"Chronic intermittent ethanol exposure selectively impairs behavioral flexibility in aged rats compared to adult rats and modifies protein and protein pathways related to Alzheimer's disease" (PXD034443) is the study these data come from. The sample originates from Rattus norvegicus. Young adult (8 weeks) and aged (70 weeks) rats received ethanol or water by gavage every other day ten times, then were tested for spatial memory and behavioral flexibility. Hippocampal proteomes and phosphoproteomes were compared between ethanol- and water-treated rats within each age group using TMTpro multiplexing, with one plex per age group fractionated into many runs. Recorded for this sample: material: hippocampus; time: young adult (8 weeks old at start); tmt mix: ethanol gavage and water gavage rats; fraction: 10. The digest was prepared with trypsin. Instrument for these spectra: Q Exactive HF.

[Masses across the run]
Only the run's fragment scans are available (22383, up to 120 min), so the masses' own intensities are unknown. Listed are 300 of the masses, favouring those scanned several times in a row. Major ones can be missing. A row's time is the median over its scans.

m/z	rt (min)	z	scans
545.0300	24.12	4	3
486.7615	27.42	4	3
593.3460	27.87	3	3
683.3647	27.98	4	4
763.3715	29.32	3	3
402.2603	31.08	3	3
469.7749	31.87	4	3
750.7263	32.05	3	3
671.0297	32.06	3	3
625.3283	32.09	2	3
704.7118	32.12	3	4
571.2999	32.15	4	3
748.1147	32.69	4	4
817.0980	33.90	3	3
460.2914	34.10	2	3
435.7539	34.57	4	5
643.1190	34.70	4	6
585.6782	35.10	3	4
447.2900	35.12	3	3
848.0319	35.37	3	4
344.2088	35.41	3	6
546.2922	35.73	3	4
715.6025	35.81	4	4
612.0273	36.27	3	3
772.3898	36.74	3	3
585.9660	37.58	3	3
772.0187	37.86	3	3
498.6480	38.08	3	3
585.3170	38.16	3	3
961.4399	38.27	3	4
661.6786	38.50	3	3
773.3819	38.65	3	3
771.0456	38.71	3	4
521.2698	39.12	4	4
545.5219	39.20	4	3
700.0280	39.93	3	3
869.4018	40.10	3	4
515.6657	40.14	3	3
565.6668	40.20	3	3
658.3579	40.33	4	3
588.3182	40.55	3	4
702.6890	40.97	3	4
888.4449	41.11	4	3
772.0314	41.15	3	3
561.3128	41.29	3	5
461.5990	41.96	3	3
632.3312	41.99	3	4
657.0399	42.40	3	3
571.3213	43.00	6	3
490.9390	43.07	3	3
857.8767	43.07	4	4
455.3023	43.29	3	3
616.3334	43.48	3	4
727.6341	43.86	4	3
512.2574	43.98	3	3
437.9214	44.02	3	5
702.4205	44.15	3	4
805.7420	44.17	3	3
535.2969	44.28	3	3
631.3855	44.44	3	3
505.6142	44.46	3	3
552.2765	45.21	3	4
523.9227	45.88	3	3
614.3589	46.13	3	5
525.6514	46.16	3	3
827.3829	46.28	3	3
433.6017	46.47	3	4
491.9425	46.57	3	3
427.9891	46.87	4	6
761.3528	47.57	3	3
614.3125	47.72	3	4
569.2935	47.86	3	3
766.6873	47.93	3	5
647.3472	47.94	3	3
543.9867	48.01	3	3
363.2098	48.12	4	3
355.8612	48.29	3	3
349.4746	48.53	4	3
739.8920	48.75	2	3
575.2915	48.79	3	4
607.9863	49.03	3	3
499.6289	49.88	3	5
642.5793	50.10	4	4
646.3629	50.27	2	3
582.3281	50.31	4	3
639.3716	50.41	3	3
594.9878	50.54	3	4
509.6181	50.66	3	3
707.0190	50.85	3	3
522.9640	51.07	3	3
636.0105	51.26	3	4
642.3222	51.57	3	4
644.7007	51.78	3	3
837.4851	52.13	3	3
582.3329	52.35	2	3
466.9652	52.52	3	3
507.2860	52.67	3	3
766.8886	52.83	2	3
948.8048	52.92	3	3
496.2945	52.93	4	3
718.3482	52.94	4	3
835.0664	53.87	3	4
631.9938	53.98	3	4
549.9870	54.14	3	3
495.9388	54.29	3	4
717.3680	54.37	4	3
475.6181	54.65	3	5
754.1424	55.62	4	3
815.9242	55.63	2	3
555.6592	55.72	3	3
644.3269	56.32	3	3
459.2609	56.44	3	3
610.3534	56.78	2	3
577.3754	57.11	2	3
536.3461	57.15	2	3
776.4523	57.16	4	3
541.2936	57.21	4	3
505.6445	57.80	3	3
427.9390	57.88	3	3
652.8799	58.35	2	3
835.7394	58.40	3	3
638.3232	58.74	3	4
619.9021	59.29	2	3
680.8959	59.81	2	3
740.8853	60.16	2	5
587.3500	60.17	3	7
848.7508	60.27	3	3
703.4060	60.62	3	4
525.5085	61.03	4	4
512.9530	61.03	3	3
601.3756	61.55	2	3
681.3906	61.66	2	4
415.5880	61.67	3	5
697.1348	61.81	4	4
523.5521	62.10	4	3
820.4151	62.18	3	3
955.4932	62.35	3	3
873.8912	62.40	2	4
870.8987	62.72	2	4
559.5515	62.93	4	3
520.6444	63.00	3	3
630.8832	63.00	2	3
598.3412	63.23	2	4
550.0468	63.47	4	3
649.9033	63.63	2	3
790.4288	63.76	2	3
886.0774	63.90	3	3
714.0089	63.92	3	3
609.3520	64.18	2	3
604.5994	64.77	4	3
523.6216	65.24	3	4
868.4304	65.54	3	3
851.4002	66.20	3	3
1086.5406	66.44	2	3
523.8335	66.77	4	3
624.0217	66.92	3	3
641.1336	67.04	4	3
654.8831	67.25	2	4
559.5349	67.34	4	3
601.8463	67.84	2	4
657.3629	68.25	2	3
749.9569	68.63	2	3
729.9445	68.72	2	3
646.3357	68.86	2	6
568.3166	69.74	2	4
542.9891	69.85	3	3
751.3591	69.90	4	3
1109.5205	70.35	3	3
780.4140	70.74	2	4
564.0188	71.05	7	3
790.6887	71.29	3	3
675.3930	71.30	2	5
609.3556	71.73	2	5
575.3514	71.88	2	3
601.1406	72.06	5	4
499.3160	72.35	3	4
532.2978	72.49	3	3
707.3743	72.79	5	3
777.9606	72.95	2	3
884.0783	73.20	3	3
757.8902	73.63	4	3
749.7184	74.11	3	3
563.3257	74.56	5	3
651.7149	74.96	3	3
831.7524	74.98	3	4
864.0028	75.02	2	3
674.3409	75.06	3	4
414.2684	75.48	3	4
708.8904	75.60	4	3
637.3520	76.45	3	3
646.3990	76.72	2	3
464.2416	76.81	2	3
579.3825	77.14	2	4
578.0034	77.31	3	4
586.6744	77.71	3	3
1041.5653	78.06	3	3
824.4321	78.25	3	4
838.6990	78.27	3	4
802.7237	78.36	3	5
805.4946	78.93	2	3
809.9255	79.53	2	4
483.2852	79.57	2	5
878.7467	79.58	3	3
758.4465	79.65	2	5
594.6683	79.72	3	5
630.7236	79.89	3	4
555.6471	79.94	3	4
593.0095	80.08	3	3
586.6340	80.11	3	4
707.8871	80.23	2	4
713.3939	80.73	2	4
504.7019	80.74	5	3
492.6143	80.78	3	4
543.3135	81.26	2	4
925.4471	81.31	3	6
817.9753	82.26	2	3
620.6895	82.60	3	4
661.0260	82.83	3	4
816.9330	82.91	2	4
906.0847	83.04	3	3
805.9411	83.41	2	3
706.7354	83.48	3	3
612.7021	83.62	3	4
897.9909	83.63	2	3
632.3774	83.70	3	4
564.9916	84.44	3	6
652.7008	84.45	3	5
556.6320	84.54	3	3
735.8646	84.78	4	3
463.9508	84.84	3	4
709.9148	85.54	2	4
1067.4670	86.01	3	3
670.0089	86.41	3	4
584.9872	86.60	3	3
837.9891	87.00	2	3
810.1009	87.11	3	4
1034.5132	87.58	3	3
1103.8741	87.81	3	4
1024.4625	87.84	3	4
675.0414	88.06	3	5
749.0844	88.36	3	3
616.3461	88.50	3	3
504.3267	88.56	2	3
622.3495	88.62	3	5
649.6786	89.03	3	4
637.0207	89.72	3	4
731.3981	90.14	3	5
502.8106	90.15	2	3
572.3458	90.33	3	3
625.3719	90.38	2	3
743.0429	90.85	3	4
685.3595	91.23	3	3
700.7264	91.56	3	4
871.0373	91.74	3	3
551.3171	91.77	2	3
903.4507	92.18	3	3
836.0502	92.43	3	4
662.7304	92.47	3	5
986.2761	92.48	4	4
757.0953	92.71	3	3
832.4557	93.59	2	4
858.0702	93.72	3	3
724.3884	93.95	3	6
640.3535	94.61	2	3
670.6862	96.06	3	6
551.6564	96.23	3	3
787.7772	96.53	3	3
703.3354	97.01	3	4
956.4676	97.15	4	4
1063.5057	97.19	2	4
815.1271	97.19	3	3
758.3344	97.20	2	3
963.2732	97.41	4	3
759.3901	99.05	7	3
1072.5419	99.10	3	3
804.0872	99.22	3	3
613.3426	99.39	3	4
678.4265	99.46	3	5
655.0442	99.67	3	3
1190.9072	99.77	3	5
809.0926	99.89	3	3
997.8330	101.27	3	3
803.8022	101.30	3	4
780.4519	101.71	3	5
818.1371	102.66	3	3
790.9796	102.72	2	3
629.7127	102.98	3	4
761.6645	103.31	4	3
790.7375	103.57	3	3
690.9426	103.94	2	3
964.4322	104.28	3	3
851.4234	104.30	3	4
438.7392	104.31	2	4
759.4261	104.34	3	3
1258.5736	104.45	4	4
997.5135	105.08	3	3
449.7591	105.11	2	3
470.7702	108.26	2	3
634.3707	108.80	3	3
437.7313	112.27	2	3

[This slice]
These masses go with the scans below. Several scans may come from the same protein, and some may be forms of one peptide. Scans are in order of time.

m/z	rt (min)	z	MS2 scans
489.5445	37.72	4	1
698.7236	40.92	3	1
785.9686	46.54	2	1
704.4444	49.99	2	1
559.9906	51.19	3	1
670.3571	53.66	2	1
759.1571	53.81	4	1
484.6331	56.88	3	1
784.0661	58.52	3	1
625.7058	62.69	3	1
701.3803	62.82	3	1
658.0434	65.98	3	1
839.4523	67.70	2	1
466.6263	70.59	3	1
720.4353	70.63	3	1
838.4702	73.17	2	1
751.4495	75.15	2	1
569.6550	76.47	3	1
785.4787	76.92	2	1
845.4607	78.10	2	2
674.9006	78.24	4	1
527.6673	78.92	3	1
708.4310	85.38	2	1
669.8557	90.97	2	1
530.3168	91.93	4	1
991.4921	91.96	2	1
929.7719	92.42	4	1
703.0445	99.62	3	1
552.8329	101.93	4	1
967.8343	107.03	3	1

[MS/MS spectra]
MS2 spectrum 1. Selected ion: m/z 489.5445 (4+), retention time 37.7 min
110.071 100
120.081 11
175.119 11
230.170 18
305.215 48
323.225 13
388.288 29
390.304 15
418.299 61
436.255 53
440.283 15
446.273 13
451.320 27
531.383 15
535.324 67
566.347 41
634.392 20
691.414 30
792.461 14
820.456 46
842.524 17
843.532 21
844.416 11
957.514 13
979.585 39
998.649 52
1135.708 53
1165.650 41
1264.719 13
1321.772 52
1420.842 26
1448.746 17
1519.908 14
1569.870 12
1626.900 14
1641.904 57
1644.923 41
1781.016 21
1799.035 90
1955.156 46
Proposed peptide: (+304.21)-MVVGEHK(+304.21)DK(+304.21) [99%]
Ion assignments: 110.071 Imm-H, 535.324 b2, 436.255 b1, 1135.708 y4, 998.649 y3, 1321.772 y6, 305.215 tag ion, 1955.156 precursor, 820.456 b5, 566.347 y2, 691.414 b4, 451.320 y1, 1420.842 y7, 634.392 b3, 1519.908 y8, 792.461 a5, 957.514 b6

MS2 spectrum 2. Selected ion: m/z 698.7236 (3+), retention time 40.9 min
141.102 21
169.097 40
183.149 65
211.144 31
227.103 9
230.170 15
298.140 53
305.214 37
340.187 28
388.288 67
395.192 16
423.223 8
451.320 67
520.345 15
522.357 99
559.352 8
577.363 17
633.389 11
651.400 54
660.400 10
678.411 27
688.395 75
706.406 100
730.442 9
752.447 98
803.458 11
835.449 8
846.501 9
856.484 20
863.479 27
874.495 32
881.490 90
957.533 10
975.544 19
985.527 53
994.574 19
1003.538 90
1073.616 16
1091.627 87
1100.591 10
Proposed peptide: EGSK(+304.21)PAEPIETEAK(+304.21) [99%]
Ion assignments: 706.406 b4, 522.357 y2, 752.447 y4, 881.490 y5, 1003.538 b7, 1091.627 y7, 688.395 b4-H2O, 451.320 y1, 183.149 int(PI-CO), 651.400 y3, 298.140 int(PAE), 985.527 b7-H2O, 169.097 int(PA), 305.214 tag ion, 874.495 b6, 211.144 int(PI), 340.187 int(EPI), 863.479 y5-H2O, 678.411 a4, 141.102 int(PA-CO), 856.484 b6-H2O, 975.544 a7, 994.574 y6, 577.363 int(GSK(+304.21)), 1073.616 y7-H2O, 395.192 int(PAEP), 520.345 int(SK(+304.21)), 633.389 y3-H2O, 803.458 b5, 1100.591 b8, 846.501 a6, 227.103 int(EP), 730.442 int(K(+304.21)PAE), 559.352 int(GSK(+304.21)-H2O)

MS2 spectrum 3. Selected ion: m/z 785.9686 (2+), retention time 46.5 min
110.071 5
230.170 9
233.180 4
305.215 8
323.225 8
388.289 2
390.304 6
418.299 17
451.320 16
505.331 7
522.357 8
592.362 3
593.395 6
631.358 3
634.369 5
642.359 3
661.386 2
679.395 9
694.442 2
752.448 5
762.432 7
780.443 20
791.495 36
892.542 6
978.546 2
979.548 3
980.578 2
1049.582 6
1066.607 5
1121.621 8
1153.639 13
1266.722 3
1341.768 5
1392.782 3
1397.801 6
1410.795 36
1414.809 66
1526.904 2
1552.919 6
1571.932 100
Proposed peptide: (+304.21)-LSSSTPTAAK(+304.21) [99%]
Ion assignments: 791.495 y5, 780.443 b5, 418.299 b1, 451.320 y1, 1153.639 y9, 679.395 b4, 522.357 y2, 305.215 tag ion, 505.331 b2, 762.432 b5-H2O, 1049.582 b8, 593.395 y3, 892.542 y6, 390.304 a1, 752.448 a5, 1066.607 y8, 592.362 b3, 661.386 b4-H2O, 694.442 y4, 978.546 b7

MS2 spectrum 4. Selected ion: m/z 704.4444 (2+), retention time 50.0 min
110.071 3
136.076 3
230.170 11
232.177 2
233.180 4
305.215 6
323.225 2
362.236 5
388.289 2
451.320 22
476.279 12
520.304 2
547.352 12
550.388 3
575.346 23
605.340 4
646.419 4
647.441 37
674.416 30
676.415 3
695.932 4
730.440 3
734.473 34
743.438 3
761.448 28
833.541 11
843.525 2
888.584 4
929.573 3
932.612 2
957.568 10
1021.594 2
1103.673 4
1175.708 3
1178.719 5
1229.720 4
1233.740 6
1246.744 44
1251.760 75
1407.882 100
Proposed peptide: (+304.21)-GNVVSPVK(+304.21) [99%]
Ion assignments: 1407.882 precursor, 647.441 y3, 734.473 y4, 674.416 b4, 761.448 b5, 575.346 b3, 451.320 y1, 476.279 b2, 547.352 a3, 833.541 y5, 957.568 b7, 305.215 tag ion, 362.236 b1, 646.419 a4, 695.932 precursor-NH3²⁺, 743.438 b5-H2O, 929.573 a7, 550.388 y2, 932.612 y6

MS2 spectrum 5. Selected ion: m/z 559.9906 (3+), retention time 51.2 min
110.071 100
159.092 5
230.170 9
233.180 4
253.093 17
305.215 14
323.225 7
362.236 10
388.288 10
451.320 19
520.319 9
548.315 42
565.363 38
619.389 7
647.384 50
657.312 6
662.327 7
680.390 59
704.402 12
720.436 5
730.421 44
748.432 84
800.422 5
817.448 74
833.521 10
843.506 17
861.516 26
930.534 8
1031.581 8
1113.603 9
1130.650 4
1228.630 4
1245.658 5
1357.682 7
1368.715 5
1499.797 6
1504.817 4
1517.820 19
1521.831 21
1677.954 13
Proposed peptide: (+304.21)-GWVTIHDNK(+304.21) [99%]
Ion assignments: 110.071 Imm-H, 748.432 b4, 817.448 y4, 680.390 y3, 647.384 b3, 730.421 b4-H2O, 548.315 b2, 565.363 y2, 861.516 b5, 451.320 y1, 843.506 b5-H2O, 253.093 int(HD), 305.215 tag ion, 1677.954 precursor, 362.236 b1, 833.521 a5, 520.319 a2, 1113.603 b7, 930.534 y5, 1031.581 y6, 619.389 a3, 159.092 Imm-W, 800.422 y4-NH3, 720.436 a4, 1130.650 y7

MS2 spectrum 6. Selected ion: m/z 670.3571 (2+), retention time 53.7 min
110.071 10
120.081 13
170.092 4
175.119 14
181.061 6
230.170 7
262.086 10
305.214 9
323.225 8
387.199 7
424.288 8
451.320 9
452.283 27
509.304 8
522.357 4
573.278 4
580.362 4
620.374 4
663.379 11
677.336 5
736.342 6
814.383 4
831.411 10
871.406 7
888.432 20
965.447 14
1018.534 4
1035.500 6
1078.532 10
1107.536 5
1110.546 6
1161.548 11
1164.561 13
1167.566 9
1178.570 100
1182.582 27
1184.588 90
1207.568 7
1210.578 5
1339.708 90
Proposed peptide: (+304.21)-FGPGPGSNFR [99%]
Ion assignments: 1339.708 precursor, 452.283 b1, 888.432 y9, 175.119 y1, 120.081 Imm-F, 663.379 b4, 831.411 y8, 305.214 tag ion, 424.288 a1, 509.304 b2, 871.406 y9-NH3, 677.336 y6, 814.383 y8-NH3, 1018.534 b8

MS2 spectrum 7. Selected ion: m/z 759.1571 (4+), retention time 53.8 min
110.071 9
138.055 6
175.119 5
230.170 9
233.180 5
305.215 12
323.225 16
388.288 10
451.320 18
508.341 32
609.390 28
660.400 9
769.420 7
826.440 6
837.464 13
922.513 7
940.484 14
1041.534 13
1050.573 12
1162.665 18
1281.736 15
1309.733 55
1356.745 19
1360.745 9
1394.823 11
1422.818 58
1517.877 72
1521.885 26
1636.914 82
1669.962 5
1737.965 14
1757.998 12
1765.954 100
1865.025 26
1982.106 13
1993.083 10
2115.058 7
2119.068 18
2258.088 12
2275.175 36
Proposed peptide: (+304.21)-K(+304.21)HGC(+57.02)AFLVDEVQTGGGC(+57.02)TGK(+304.21) [99%]
Ion assignments: 1765.954 b10, 1636.914 b9, 1422.818 b7, 1309.733 b6, 508.341 y2, 609.390 y3, 1865.025 b11, 1521.885 b8, 451.320 y1, 1162.665 b5, 1281.736 a6, 1737.965 a10, 940.484 y7, 1041.534 y8, 305.215 tag ion, 1394.823 a7, 1993.083 b12, 110.071 Imm-H, 769.420 y4, 826.440 y5

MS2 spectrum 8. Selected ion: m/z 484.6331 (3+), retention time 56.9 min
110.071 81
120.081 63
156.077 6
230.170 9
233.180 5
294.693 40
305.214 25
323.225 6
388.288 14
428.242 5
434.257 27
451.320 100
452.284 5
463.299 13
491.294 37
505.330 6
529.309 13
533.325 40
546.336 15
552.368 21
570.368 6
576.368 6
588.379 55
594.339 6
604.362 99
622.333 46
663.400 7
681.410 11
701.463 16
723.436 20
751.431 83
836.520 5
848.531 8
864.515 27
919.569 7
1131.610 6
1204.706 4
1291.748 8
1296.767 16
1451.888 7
Proposed peptide: (+304.21)-EVAFLHK(+304.21) [99%]
Ion assignments: 451.320 y1, 604.362 b3, 751.431 b4, 110.071 Imm-H, 120.081 Imm-F, 588.379 y2, 533.325 b2, 294.693 y2²⁺, 434.257 b1, 864.515 b5, 305.214 tag ion, 723.436 a4, 701.463 y3, 848.531 y4, 919.569 y5, 1451.888 precursor, 570.368 y2-H2O, 576.368 a3, 505.330 a2, 836.520 a5

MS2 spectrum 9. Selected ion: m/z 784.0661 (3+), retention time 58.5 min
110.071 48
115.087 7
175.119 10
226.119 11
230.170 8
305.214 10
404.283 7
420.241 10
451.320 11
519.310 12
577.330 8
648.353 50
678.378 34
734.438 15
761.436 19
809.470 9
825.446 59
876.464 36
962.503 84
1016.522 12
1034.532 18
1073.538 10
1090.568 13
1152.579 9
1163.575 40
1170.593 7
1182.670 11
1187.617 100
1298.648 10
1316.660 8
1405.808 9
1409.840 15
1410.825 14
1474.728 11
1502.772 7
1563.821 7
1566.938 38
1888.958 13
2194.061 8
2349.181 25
Proposed peptide: (+304.21)-DVELDSAEPQHFTTTVTR [99%]
Ion assignments: 1187.617 y10, 962.503 y8, 825.446 y7, 648.353 b3, 110.071 Imm-H, 1163.575 b8, 876.464 b5, 678.378 y6, 761.436 b4, 1034.532 b7, 1090.568 y9, 519.310 b2, 1016.522 b7-H2O, 1474.728 y13, 226.119 int(PQ), 1298.648 y11-H2O, 305.214 tag ion, 175.119 y1, 1073.538 y9-NH3, 420.241 b1, 577.330 y5, 1316.660 y11, 1170.593 y10-NH3

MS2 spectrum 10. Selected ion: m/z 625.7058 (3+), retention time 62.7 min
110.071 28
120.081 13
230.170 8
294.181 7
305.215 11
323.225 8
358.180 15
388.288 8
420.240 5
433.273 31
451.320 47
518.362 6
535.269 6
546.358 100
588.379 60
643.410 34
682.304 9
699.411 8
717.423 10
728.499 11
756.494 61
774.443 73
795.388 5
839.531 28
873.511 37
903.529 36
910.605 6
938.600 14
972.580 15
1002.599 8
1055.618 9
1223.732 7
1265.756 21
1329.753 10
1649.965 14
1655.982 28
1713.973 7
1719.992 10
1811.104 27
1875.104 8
Proposed peptide: (+304.21)-QLPLM(+15.99)VVGEHK(+304.21) [99%]
Ion assignments: 546.358 b2, 774.443 y4, 756.494 b4, 588.379 y2, 451.320 y1, 873.511 y5, 903.529 b5, 643.410 b3, 433.273 b1, 110.071 Imm-H, 839.531 b5-CH4SO, 1265.756 y9-CH4SO, 358.180 int(PLM(+15.99)), 972.580 y6, 938.600 b6-CH4SO, 305.215 tag ion, 728.499 a4, 717.423 y3, 1329.753 y9, 1055.618 y7-CH4SO, 1875.104 precursor, 1002.599 b6, 699.411 y3-H2O, 1223.732 b9-CH4SO, 518.362 a2

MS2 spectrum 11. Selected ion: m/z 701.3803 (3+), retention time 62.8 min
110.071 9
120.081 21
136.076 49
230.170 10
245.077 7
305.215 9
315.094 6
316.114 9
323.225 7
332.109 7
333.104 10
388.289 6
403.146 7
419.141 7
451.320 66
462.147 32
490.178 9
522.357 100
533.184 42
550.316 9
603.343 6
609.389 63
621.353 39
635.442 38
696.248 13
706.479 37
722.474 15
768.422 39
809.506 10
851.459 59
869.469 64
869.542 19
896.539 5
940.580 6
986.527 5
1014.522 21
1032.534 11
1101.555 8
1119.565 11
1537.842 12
Proposed peptide: (+304.21)-SASAFTYSSSSISAK(+304.21) [99%]
Ion assignments: 522.357 y2, 451.320 y1, 869.469 b6, 609.389 y3, 851.459 b6-H2O, 136.076 Imm-Y, 768.422 b5, 621.353 b4, 120.081 Imm-F, 1014.522 b7-H2O, 722.474 y4, 1119.565 b8, 1032.534 b7, 809.506 y5, 305.215 tag ion, 550.316 b3, 1101.555 b8-H2O, 603.343 b4-H2O, 896.539 y6

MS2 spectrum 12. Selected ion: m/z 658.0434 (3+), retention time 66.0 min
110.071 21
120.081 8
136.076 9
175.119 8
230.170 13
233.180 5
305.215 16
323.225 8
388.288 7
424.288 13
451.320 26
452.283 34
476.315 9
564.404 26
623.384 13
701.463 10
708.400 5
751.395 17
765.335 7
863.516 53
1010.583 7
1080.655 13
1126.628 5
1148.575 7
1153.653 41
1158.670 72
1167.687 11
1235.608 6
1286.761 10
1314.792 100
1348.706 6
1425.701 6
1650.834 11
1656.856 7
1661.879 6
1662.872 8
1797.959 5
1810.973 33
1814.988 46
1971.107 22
Proposed peptide: (+304.21)-K(+304.21)SPEESWVVFR [90%]
Ion assignments: 305.215 tag ion, 120.081 Imm-F, 175.119 y1, 1148.575 y9, 1235.608 y10

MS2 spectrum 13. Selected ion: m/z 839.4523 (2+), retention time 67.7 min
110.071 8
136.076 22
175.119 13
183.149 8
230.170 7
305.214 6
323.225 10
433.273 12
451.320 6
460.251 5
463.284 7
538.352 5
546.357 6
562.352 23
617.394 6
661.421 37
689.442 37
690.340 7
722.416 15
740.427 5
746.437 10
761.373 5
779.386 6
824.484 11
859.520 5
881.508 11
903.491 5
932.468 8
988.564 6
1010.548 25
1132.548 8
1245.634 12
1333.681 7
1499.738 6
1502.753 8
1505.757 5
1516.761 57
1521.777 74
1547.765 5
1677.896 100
Proposed peptide: (+304.21)-QLAELETEDGLR [99%]
Ion assignments: 1677.896 precursor, 175.119 y1, 433.273 b1, 1245.634 y11, 746.437 b4, 1132.548 y10, 932.468 y8, 1333.681 b9, 690.340 y6, 988.564 b6, 305.214 tag ion, 617.394 b3, 546.357 b2, 460.251 y4, 859.520 b5

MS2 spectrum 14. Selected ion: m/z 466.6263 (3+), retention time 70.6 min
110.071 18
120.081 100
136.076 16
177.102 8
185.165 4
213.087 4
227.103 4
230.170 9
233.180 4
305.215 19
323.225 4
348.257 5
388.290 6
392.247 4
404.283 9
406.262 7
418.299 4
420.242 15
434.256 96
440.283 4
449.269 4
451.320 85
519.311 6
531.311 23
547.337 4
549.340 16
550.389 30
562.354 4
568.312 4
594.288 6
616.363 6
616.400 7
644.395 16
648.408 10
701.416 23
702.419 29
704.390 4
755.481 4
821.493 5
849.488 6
Proposed peptide: (+304.21)-EPLGFVK(+304.21) [99%]
Ion assignments: 120.081 Imm-F, 434.256 b1, 451.320 y1, 550.389 y2, 531.311 b2, 701.416 b4, 305.215 tag ion, 644.395 b3, 406.262 a1, 616.400 a3

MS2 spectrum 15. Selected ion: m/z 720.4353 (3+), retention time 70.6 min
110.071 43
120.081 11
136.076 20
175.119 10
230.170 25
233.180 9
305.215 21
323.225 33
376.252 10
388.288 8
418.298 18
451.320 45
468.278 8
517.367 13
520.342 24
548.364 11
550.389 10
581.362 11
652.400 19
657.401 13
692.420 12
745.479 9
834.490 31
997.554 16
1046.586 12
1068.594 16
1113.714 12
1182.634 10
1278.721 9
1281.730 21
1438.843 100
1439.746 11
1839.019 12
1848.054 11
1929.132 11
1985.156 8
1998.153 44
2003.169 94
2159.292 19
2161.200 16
Proposed peptide: (+304.21)-LVVEWDK(+304.21)ETK(+304.21) [90%]
Ion assignments: 451.320 y1, 305.215 tag ion, 2159.292 precursor, 418.298 b1, 517.367 b2, 1113.714 y4, 1046.586 b6, 745.479 b4

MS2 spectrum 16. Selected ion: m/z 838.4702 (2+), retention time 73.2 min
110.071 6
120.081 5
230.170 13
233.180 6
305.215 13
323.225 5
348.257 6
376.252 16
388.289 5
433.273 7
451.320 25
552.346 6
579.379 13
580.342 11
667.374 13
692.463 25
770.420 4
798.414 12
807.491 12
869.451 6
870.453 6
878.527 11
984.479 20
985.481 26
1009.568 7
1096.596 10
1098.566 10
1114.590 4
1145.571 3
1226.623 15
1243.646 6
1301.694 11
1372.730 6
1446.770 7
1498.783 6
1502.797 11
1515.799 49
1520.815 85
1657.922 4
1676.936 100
Proposed peptide: (+304.21)-AGFSMADLQK(+304.21) [99%]
Ion assignments: 451.320 y1, 692.463 y3, 984.479 b7, 376.252 b1, 579.379 y2, 667.374 b4, 305.215 tag ion, 798.414 b5, 807.491 y4, 580.342 b3, 878.527 y5, 1096.596 y7, 433.273 b2, 1009.568 y6, 348.257 a1, 552.346 a3, 869.451 b6, 120.081 Imm-F, 770.420 a5

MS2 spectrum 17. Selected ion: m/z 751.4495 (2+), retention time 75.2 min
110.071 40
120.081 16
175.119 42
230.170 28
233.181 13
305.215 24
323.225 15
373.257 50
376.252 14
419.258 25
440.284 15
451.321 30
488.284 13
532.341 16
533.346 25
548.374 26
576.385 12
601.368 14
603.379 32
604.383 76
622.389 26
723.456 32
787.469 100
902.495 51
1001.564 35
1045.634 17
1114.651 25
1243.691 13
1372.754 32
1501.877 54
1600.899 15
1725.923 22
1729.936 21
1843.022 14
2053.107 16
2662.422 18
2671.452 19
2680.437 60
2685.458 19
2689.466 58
Proposed peptide: (+304.21)-EFPLYPK(+304.21) [55%] / anything else [45%]
Ion assignments: 451.321 y1, 548.374 y2, 305.215 tag ion, 120.081 Imm-F

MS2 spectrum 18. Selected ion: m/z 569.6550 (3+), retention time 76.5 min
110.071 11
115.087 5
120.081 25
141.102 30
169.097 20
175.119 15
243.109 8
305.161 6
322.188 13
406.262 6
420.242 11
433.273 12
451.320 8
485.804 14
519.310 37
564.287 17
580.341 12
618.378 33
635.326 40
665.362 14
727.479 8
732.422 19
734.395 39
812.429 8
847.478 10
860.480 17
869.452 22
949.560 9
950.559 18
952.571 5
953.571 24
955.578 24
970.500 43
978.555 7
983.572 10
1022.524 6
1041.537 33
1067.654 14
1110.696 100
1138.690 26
Proposed peptide: (+304.21)-DVVNQLVAGGQFR [99%]
Ion assignments: 635.326 y6, 734.395 y7, 519.310 b2, 618.378 b3, 120.081 Imm-F, 732.422 b4, 860.480 b5, 564.287 y5, 175.119 y1, 322.188 y2, 420.242 b1, 847.478 y8, 243.109 int(GGQ), 305.161 y2-NH3

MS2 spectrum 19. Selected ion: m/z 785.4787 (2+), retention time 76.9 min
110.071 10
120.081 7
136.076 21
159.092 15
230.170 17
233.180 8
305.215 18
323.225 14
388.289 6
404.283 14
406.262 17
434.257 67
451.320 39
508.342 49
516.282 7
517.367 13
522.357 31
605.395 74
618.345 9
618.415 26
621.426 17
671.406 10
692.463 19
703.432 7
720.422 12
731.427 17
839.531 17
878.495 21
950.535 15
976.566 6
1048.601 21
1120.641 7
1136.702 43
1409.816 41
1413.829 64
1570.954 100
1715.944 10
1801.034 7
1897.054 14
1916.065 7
Proposed peptide: (+304.21)-EPSLFAVAK(+304.21) [99%]
Ion assignments: 434.257 b1, 1136.702 y8, 451.320 y1, 522.357 y2, 1048.601 b7, 878.495 b5, 692.463 y4, 305.215 tag ion, 731.427 b4, 406.262 a1, 839.531 y5, 621.426 y3, 618.345 b3, 516.282 int(PSLFA), 120.081 Imm-F, 703.432 a4

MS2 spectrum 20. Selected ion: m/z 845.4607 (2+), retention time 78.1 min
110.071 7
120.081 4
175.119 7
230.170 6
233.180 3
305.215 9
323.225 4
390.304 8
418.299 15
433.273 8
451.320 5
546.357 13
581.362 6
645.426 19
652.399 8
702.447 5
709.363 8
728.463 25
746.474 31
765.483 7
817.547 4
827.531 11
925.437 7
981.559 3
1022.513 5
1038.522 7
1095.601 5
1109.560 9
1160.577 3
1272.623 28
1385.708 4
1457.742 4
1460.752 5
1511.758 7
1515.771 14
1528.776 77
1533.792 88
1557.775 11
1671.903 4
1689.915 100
Proposed peptide: (+304.21)-IYALSENVSSFR [99%]
Ion assignments: 1689.915 precursor, 1272.623 y11, 418.299 b1, 305.215 tag ion, 1109.560 y10, 652.399 b3, 709.363 y6, 390.304 a1, 765.483 b4, 175.119 y1, 925.437 y8, 1038.522 y9, 581.362 b2, 1095.601 b7, 120.081 Imm-F, 981.559 b6

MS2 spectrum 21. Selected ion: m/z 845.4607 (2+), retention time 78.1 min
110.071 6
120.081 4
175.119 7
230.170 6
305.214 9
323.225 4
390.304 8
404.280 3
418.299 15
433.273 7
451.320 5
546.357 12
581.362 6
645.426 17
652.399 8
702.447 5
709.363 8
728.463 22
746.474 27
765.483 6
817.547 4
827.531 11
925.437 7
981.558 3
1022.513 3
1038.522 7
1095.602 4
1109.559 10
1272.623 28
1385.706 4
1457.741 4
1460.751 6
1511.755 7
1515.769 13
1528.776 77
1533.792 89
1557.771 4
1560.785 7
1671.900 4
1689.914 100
The same precursor as scan 20 and at about the same time. The peaks in common include scan 20's b6, b7, y1, y6, y8, y9, y10 and y11.
Proposed peptide: (+304.21)-IYALSENVSSFR [99%]
Ion assignments: 1689.914 precursor, 1272.623 y11, 418.299 b1, 1109.559 y10, 305.214 tag ion, 709.363 y6, 390.304 a1, 652.399 b3, 175.119 y1, 1038.522 y9, 925.437 y8, 765.483 b4, 581.362 b2, 1095.602 b7, 120.081 Imm-F, 981.558 b6

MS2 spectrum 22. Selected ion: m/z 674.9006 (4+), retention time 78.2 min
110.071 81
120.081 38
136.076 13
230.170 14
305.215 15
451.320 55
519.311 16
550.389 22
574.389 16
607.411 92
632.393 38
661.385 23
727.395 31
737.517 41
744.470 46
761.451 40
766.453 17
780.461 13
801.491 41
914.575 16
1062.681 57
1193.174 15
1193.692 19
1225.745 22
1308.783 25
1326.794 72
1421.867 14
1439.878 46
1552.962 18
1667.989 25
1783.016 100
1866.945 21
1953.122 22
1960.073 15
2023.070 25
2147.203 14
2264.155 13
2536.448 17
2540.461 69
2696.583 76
Proposed peptide: (+304.21)-K(+304.21)PIDYTILDDIGHGVK(+304.21) [99%]
Ion assignments: 1783.016 b10, 607.411 y3, 110.071 Imm-H, 2696.583 precursor, 1326.794 b6, 1062.681 b4, 451.320 y1, 744.470 y4, 1439.878 b7, 801.491 y5, 737.517 b1, 1667.989 b9, 1308.783 b6-H2O, 1953.122 b12, 1225.745 b5, 550.389 y2, 1552.962 b8, 914.575 y6, 305.215 tag ion, 1960.073 y15, 1421.867 b7-H2O, 2147.203 b14, 136.076 Imm-Y

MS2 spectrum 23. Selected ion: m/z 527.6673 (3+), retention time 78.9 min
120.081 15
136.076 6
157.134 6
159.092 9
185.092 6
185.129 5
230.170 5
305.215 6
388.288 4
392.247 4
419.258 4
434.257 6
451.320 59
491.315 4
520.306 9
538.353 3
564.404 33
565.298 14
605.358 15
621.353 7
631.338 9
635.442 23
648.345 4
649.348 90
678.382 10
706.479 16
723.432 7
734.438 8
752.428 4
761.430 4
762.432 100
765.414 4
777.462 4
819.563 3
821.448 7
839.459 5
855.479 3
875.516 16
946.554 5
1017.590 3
Proposed peptide: (+304.21)-NTEILAALK(+304.21) [99%]
Ion assignments: 762.432 b4, 649.348 b3, 451.320 y1, 564.404 y2, 635.442 y3, 875.516 b5, 706.479 y4, 520.306 b2, 631.338 b3-H2O, 734.438 a4, 621.353 a3, 305.215 tag ion, 157.134 int(LA-CO), 946.554 b6, 185.129 int(LA), 419.258 b1, 1017.590 b7, 819.563 y5

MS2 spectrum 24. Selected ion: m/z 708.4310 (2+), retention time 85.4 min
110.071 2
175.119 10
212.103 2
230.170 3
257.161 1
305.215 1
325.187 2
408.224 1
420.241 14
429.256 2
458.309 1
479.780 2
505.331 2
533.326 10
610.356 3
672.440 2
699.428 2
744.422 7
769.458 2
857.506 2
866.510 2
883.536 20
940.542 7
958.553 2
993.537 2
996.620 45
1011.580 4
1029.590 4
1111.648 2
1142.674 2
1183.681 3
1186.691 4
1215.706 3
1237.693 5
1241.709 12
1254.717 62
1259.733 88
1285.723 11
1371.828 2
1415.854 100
Proposed peptide: (+304.21)-DIPNLTALVR [99%]
Ion assignments: 1415.854 precursor, 996.620 y9, 883.536 y8, 420.241 b1, 533.326 b2, 175.119 y1, 940.542 b6-H2O, 744.422 b4, 1011.580 b7-H2O, 1029.590 b7, 610.356 int(PNLTAL), 1142.674 b8, 857.506 b5, 866.510 y8-NH3, 505.331 a2, 958.553 b6, 769.458 y7-NH3, 325.187 int(IPN), 672.440 y6, 699.428 precursor-H2O²⁺, 257.161 y2-NH3, 305.215 tag ion, 458.309 y4

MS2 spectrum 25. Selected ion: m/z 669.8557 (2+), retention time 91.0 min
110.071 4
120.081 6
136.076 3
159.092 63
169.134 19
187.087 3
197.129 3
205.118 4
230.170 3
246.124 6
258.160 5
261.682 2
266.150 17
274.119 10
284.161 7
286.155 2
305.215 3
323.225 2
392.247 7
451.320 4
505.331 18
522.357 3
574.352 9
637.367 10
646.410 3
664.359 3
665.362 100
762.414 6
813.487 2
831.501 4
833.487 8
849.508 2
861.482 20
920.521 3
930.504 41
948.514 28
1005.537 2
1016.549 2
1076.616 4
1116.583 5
Proposed peptide: (+304.21)-SLC(+57.02)PVSWVS [99%]
Ion assignments: 665.362 b3, 159.092 Imm-W, 930.504 b6-H2O, 948.514 b6, 861.482 b5, 169.134 int(PV-CO), 505.331 b2, 266.150 int(PVS-H2O), 637.367 a3, 274.119 int(SW), 833.487 a5, 284.161 int(PVS), 392.247 b1, 246.124 int(SW-CO), 762.414 b4, 258.160 int(WV-CO), 1116.583 b7-H2O, 205.118 y2, 920.521 a6, 197.129 int(PV), 305.215 tag ion, 286.155 int(WV)

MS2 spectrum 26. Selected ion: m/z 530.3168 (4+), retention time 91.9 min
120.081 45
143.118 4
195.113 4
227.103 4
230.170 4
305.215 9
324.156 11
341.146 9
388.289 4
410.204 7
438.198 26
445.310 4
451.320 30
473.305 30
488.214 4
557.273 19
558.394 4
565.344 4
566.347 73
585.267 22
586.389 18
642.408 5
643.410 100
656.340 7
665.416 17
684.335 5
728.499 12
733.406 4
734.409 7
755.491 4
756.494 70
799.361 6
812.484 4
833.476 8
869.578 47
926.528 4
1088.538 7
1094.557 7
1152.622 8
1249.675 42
Proposed peptide: (+304.21)-PALGILPPENFVDK(+304.21) [99%]
Ion assignments: 643.410 b4, 566.347 y2, 756.494 b5, 869.578 b6, 120.081 Imm-F, 1249.675 y8, 473.305 b2, 451.320 y1, 438.198 int(PPEN), 585.267 int(PPENF), 586.389 b3, 665.416 y3, 728.499 a5, 324.156 int(PPE), 305.215 tag ion, 341.146 int(PEN), 1152.622 y7, 684.335 int(PPENFV), 445.310 a2, 926.528 y5, 227.103 int(PE), 812.484 y4, 488.214 int(PENF), 195.113 int(PP), 558.394 a3

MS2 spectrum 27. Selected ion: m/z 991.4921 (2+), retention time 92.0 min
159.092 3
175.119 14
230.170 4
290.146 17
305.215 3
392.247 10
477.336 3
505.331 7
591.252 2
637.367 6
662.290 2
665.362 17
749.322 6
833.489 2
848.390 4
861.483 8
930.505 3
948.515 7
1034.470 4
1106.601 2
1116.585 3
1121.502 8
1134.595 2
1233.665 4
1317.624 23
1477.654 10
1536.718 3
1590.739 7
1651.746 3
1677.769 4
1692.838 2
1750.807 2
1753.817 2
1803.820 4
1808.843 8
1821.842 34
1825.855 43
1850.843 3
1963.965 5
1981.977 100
Relative to scan 25, the neutral mass is about 643.27 Da heavier. Shared peaks include that scan's b1, b2, b3, b5 and b6. Shifted by that mass: that scan's y2 to 848.390 (y7 here).
Proposed peptide: (+304.21)-SLC(+57.02)PVSWVSAWDDR [99%]
Ion assignments: 1981.977 precursor, 1317.624 y11, 290.146 y2, 665.362 b3, 175.119 y1, 392.247 b1, 1477.654 y12, 861.483 b5, 1121.502 y9, 505.331 b2, 948.515 b6, 1590.739 y13, 749.322 y6, 637.367 a3, 1034.470 y8, 848.390 y7, 1233.665 b8, 159.092 Imm-W, 1116.585 b7-H2O, 305.215 tag ion, 930.505 b6-H2O, 477.336 a2, 1134.595 b7, 662.290 y5, 833.489 a5, 1692.838 b12, 1106.601 a7, 591.252 y4

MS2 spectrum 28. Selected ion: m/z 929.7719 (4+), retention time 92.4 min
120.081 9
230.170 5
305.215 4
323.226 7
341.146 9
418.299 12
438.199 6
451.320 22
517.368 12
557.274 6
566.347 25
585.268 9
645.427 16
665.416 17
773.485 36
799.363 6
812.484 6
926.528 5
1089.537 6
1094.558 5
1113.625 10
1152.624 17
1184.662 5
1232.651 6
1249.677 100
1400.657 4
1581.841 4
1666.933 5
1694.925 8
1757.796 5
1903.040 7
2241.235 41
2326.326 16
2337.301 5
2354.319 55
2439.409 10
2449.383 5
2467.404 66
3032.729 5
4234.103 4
Against scan 26, this peptide measures about 1597.82 Da heavier. The peaks in common include scan 26's y1, y2, y3, y4, y5, y7 and y8. Shifted by that mass: that scan's b4 to 2241.235 (b18 here), b5 to 2354.319 (b19 here), b6 to 2467.404 (b20 here).
Proposed peptide: (+304.21)-LVQQPQN(+0.98)ASTFINRPALGILPPENFVDK(+304.21) [95%]
Ion assignments: 1249.677 y8, 2467.404 b20, 2354.319 b19, 2241.235 b18, 773.485 b4, 566.347 y2, 451.320 y1, 665.416 y3, 1152.624 y7, 2326.326 y18-H2O, 645.427 b3, 517.368 b2, 418.299 b1, 2439.409 a20, 1113.625 b7, 341.146 int(PQN(+0.98)), 120.081 Imm-F, 585.268 int(PPENF), 1903.040 b14, 812.484 y4, 438.199 int(PPEN), 1232.651 y8-NH3, 2337.301 b19-NH3, 2449.383 b20-H2O, 926.528 y5, 1184.662 b8, 305.215 tag ion

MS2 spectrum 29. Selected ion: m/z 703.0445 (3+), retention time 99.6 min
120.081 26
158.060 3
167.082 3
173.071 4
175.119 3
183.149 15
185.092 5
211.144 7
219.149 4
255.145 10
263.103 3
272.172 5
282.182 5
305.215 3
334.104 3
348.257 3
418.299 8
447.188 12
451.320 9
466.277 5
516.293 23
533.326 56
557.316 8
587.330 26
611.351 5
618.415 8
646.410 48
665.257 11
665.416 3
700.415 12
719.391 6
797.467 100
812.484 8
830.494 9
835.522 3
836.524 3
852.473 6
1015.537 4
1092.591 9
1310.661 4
Proposed peptide: (+304.21)-IDIPSFDW(+31.99)PIAPFPR [90%]
Ion assignments: 797.467 y7, 533.326 b2, 646.410 b3, 120.081 Imm-F, 587.330 y5, 516.293 y4, 183.149 int(IP-CO), 447.188 int(PSFD), 700.415 y6, 665.257 int(PSFDW(+31.99)), 255.145 y2-NH3, 1092.591 b7, 830.494 b5, 812.484 b5-H2O, 418.299 b1, 618.415 a3, 211.144 int(IP), 282.182 int(PIA), 272.172 y2, 185.092 int(PS), 1015.537 y8, 1310.661 b8, 263.103 int(FD), 167.082 int(PS-H2O), 305.215 tag ion, 334.104 int(DW(+31.99)), 175.119 y1

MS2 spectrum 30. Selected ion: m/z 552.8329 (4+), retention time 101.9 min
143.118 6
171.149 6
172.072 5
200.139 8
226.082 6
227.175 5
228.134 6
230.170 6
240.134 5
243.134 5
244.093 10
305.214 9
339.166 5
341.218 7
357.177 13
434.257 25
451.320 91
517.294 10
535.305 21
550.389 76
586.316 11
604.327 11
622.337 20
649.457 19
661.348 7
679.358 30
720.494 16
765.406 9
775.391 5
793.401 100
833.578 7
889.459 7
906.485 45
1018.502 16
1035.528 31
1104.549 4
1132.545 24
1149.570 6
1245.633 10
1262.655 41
Proposed peptide: (+304.21)-ETSGNLENLLLAVVK(+304.21) [99%]
Ion assignments: 793.401 b5, 451.320 y1, 550.389 y2, 906.485 b6, 1262.655 b9, 1035.528 b7, 679.358 b4, 434.257 b1, 1132.545 b8-NH3, 535.305 b2, 622.337 b3, 649.457 y3, 720.494 y4, 1018.502 b7-NH3, 357.177 int(NLE), 604.327 b3-H2O, 517.294 b2-H2O, 1245.633 b9-NH3, 244.093 int(EN), 765.406 a5, 305.214 tag ion, 200.139 int(NL-CO), 661.348 b4-H2O, 889.459 b6-NH3, 341.218 int(NLL), 833.578 y5, 228.134 int(NL), 1149.570 b8, 226.082 int(EN-H2O), 243.134 int(LE), 227.175 int(LL), 172.072 int(GN), 775.391 b5-H2O, 339.166 int(NLE-H2O)

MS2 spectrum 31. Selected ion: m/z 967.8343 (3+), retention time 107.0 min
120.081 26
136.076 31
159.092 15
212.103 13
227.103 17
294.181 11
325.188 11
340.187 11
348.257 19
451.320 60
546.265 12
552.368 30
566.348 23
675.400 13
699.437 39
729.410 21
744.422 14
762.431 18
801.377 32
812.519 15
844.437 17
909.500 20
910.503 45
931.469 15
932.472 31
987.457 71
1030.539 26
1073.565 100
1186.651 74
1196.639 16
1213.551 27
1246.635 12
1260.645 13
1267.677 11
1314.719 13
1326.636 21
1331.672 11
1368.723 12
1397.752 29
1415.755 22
Proposed peptide: (+304.21)-FDSM(+15.99)WPELASTLEDFLFTK(+304.21) [99%]
Ion assignments: 987.457 b5, 451.320 y1, 699.437 y3, 801.377 b4, 552.368 y2, 1213.551 b7, 120.081 Imm-F, 1326.636 b8, 909.500 y13²⁺, 227.103 int(PE), 159.092 Imm-W, 812.519 y4, 340.187 int(PEL)

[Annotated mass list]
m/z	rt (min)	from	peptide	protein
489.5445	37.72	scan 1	(+304.21)-MVVGEHK(+304.21)DK(+304.21)	Wdr47
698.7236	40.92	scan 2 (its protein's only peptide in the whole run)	EGSK(+304.21)PAEPIETEAK(+304.21)	Tanc1 (rests on one peptide)
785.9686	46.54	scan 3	(+304.21)-LSSSTPTAAK(+304.21)	Usp31
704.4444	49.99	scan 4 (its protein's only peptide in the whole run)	(+304.21)-GNVVSPVK(+304.21)	Ctsh (rests on one peptide)
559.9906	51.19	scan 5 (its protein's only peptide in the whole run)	(+304.21)-GWVTIHDNK(+304.21)	Abca8a (rests on one peptide)
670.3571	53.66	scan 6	(+304.21)-FGPGPGSNFR	Hnrnpa2b1
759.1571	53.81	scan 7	(+304.21)-K(+304.21)HGC(+57.02)AFLVDEVQTGGGC(+57.02)TGK(+304.21)	Abat
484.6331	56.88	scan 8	(+304.21)-EVAFLHK(+304.21)	Uvrag
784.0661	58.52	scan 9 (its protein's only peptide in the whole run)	(+304.21)-DVELDSAEPQHFTTTVTR	Limch1 (rests on one peptide)
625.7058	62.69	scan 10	(+304.21)-QLPLM(+15.99)VVGEHK(+304.21)	Wdr47
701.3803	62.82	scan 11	(+304.21)-SASAFTYSSSSISAK(+304.21)	Usp31
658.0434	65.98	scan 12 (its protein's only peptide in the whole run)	(+304.21)-K(+304.21)SPEESWVVFR	Snx16 (rests on one peptide)
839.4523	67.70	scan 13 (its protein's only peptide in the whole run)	(+304.21)-QLAELETEDGLR	Mtmr9 (rests on one peptide)
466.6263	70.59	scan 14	(+304.21)-EPLGFVK(+304.21)	Syp
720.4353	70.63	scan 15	(+304.21)-LVVEWDK(+304.21)ETK(+304.21)	Usp31
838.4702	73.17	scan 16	(+304.21)-AGFSMADLQK(+304.21)	Mon2
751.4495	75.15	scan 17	(+304.21)-EFPLYPK(+304.21) (uncertain)	Uvrag, if the peptide is right
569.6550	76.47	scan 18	(+304.21)-DVVNQLVAGGQFR	Syp
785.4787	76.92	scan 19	(+304.21)-EPSLFAVAK(+304.21)	Mon2
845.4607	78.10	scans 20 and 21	(+304.21)-IYALSENVSSFR	Uvrag
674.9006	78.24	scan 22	(+304.21)-K(+304.21)PIDYTILDDIGHGVK(+304.21)	a variant or close relative of Abi1
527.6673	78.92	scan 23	(+304.21)-NTEILAALK(+304.21)	Mon2
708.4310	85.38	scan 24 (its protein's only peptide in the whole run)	(+304.21)-DIPNLTALVR	Lrrc4b (rests on one peptide)
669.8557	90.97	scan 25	(+304.21)-SLC(+57.02)PVSWVS	Cox6b1
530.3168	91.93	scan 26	(+304.21)-PALGILPPENFVDK(+304.21)	Abat
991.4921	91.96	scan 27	(+304.21)-SLC(+57.02)PVSWVSAWDDR	Cox6b1
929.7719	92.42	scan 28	(+304.21)-LVQQPQN(+0.98)ASTFINRPALGILPPENFVDK(+304.21)	Abat
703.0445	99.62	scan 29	(+304.21)-IDIPSFDW(+31.99)PIAPFPR	Abat
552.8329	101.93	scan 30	(+304.21)-ETSGNLENLLLAVVK(+304.21)	Anxa5
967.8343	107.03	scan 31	(+304.21)-FDSM(+15.99)WPELASTLEDFLFTK(+304.21)	Mon2

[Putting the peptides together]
- Scans 1 and 10: 2 peptides of WD repeat domain 47 (Wdr47, G3V9M3). These scans cover residues 887-899 of its 928 residues.
- Scans 3, 11 and 15: 3 peptides of ubiquitinyl hydrolase 1 (Usp31, D3ZU27). These scans cover residues 428-437, 552-561 and 1112-1126 of its 1349 residues.
- Scans 7, 26, 28 and 29: 4 peptides of 4-aminobutyrate aminotransferase, mitochondrial (Abat, P50554). These scans cover residues 115-142, 236-250 and 318-337 of its 500 residues.
- Scans 8, 20 and 21: 2 peptides of Similar to UV radiation resistance associated, isoform CRA_d (Uvrag, A6I6F4). These scans cover residues 260-266 and 679-690 of its 698 residues. Scan 17 may belong here too.
- Scans 14 and 18: 2 peptides of Synaptophysin (Syp, P07825). These scans cover residues 2-14 and 18-24 of its 307 residues.
- Scans 16, 19, 23 and 31: 4 peptides of Protein MON2 homolog (Mon2, D3ZCG3). These scans cover residues 53-61, 786-794, 1287-1296 and 1484-1502 of its 1715 residues.
- Scans 25 and 27: 2 peptides of Cytochrome c oxidase subunit 6B1 (Cox6b1, A6JA04). These scans cover residues 63-76 of its 85 residues.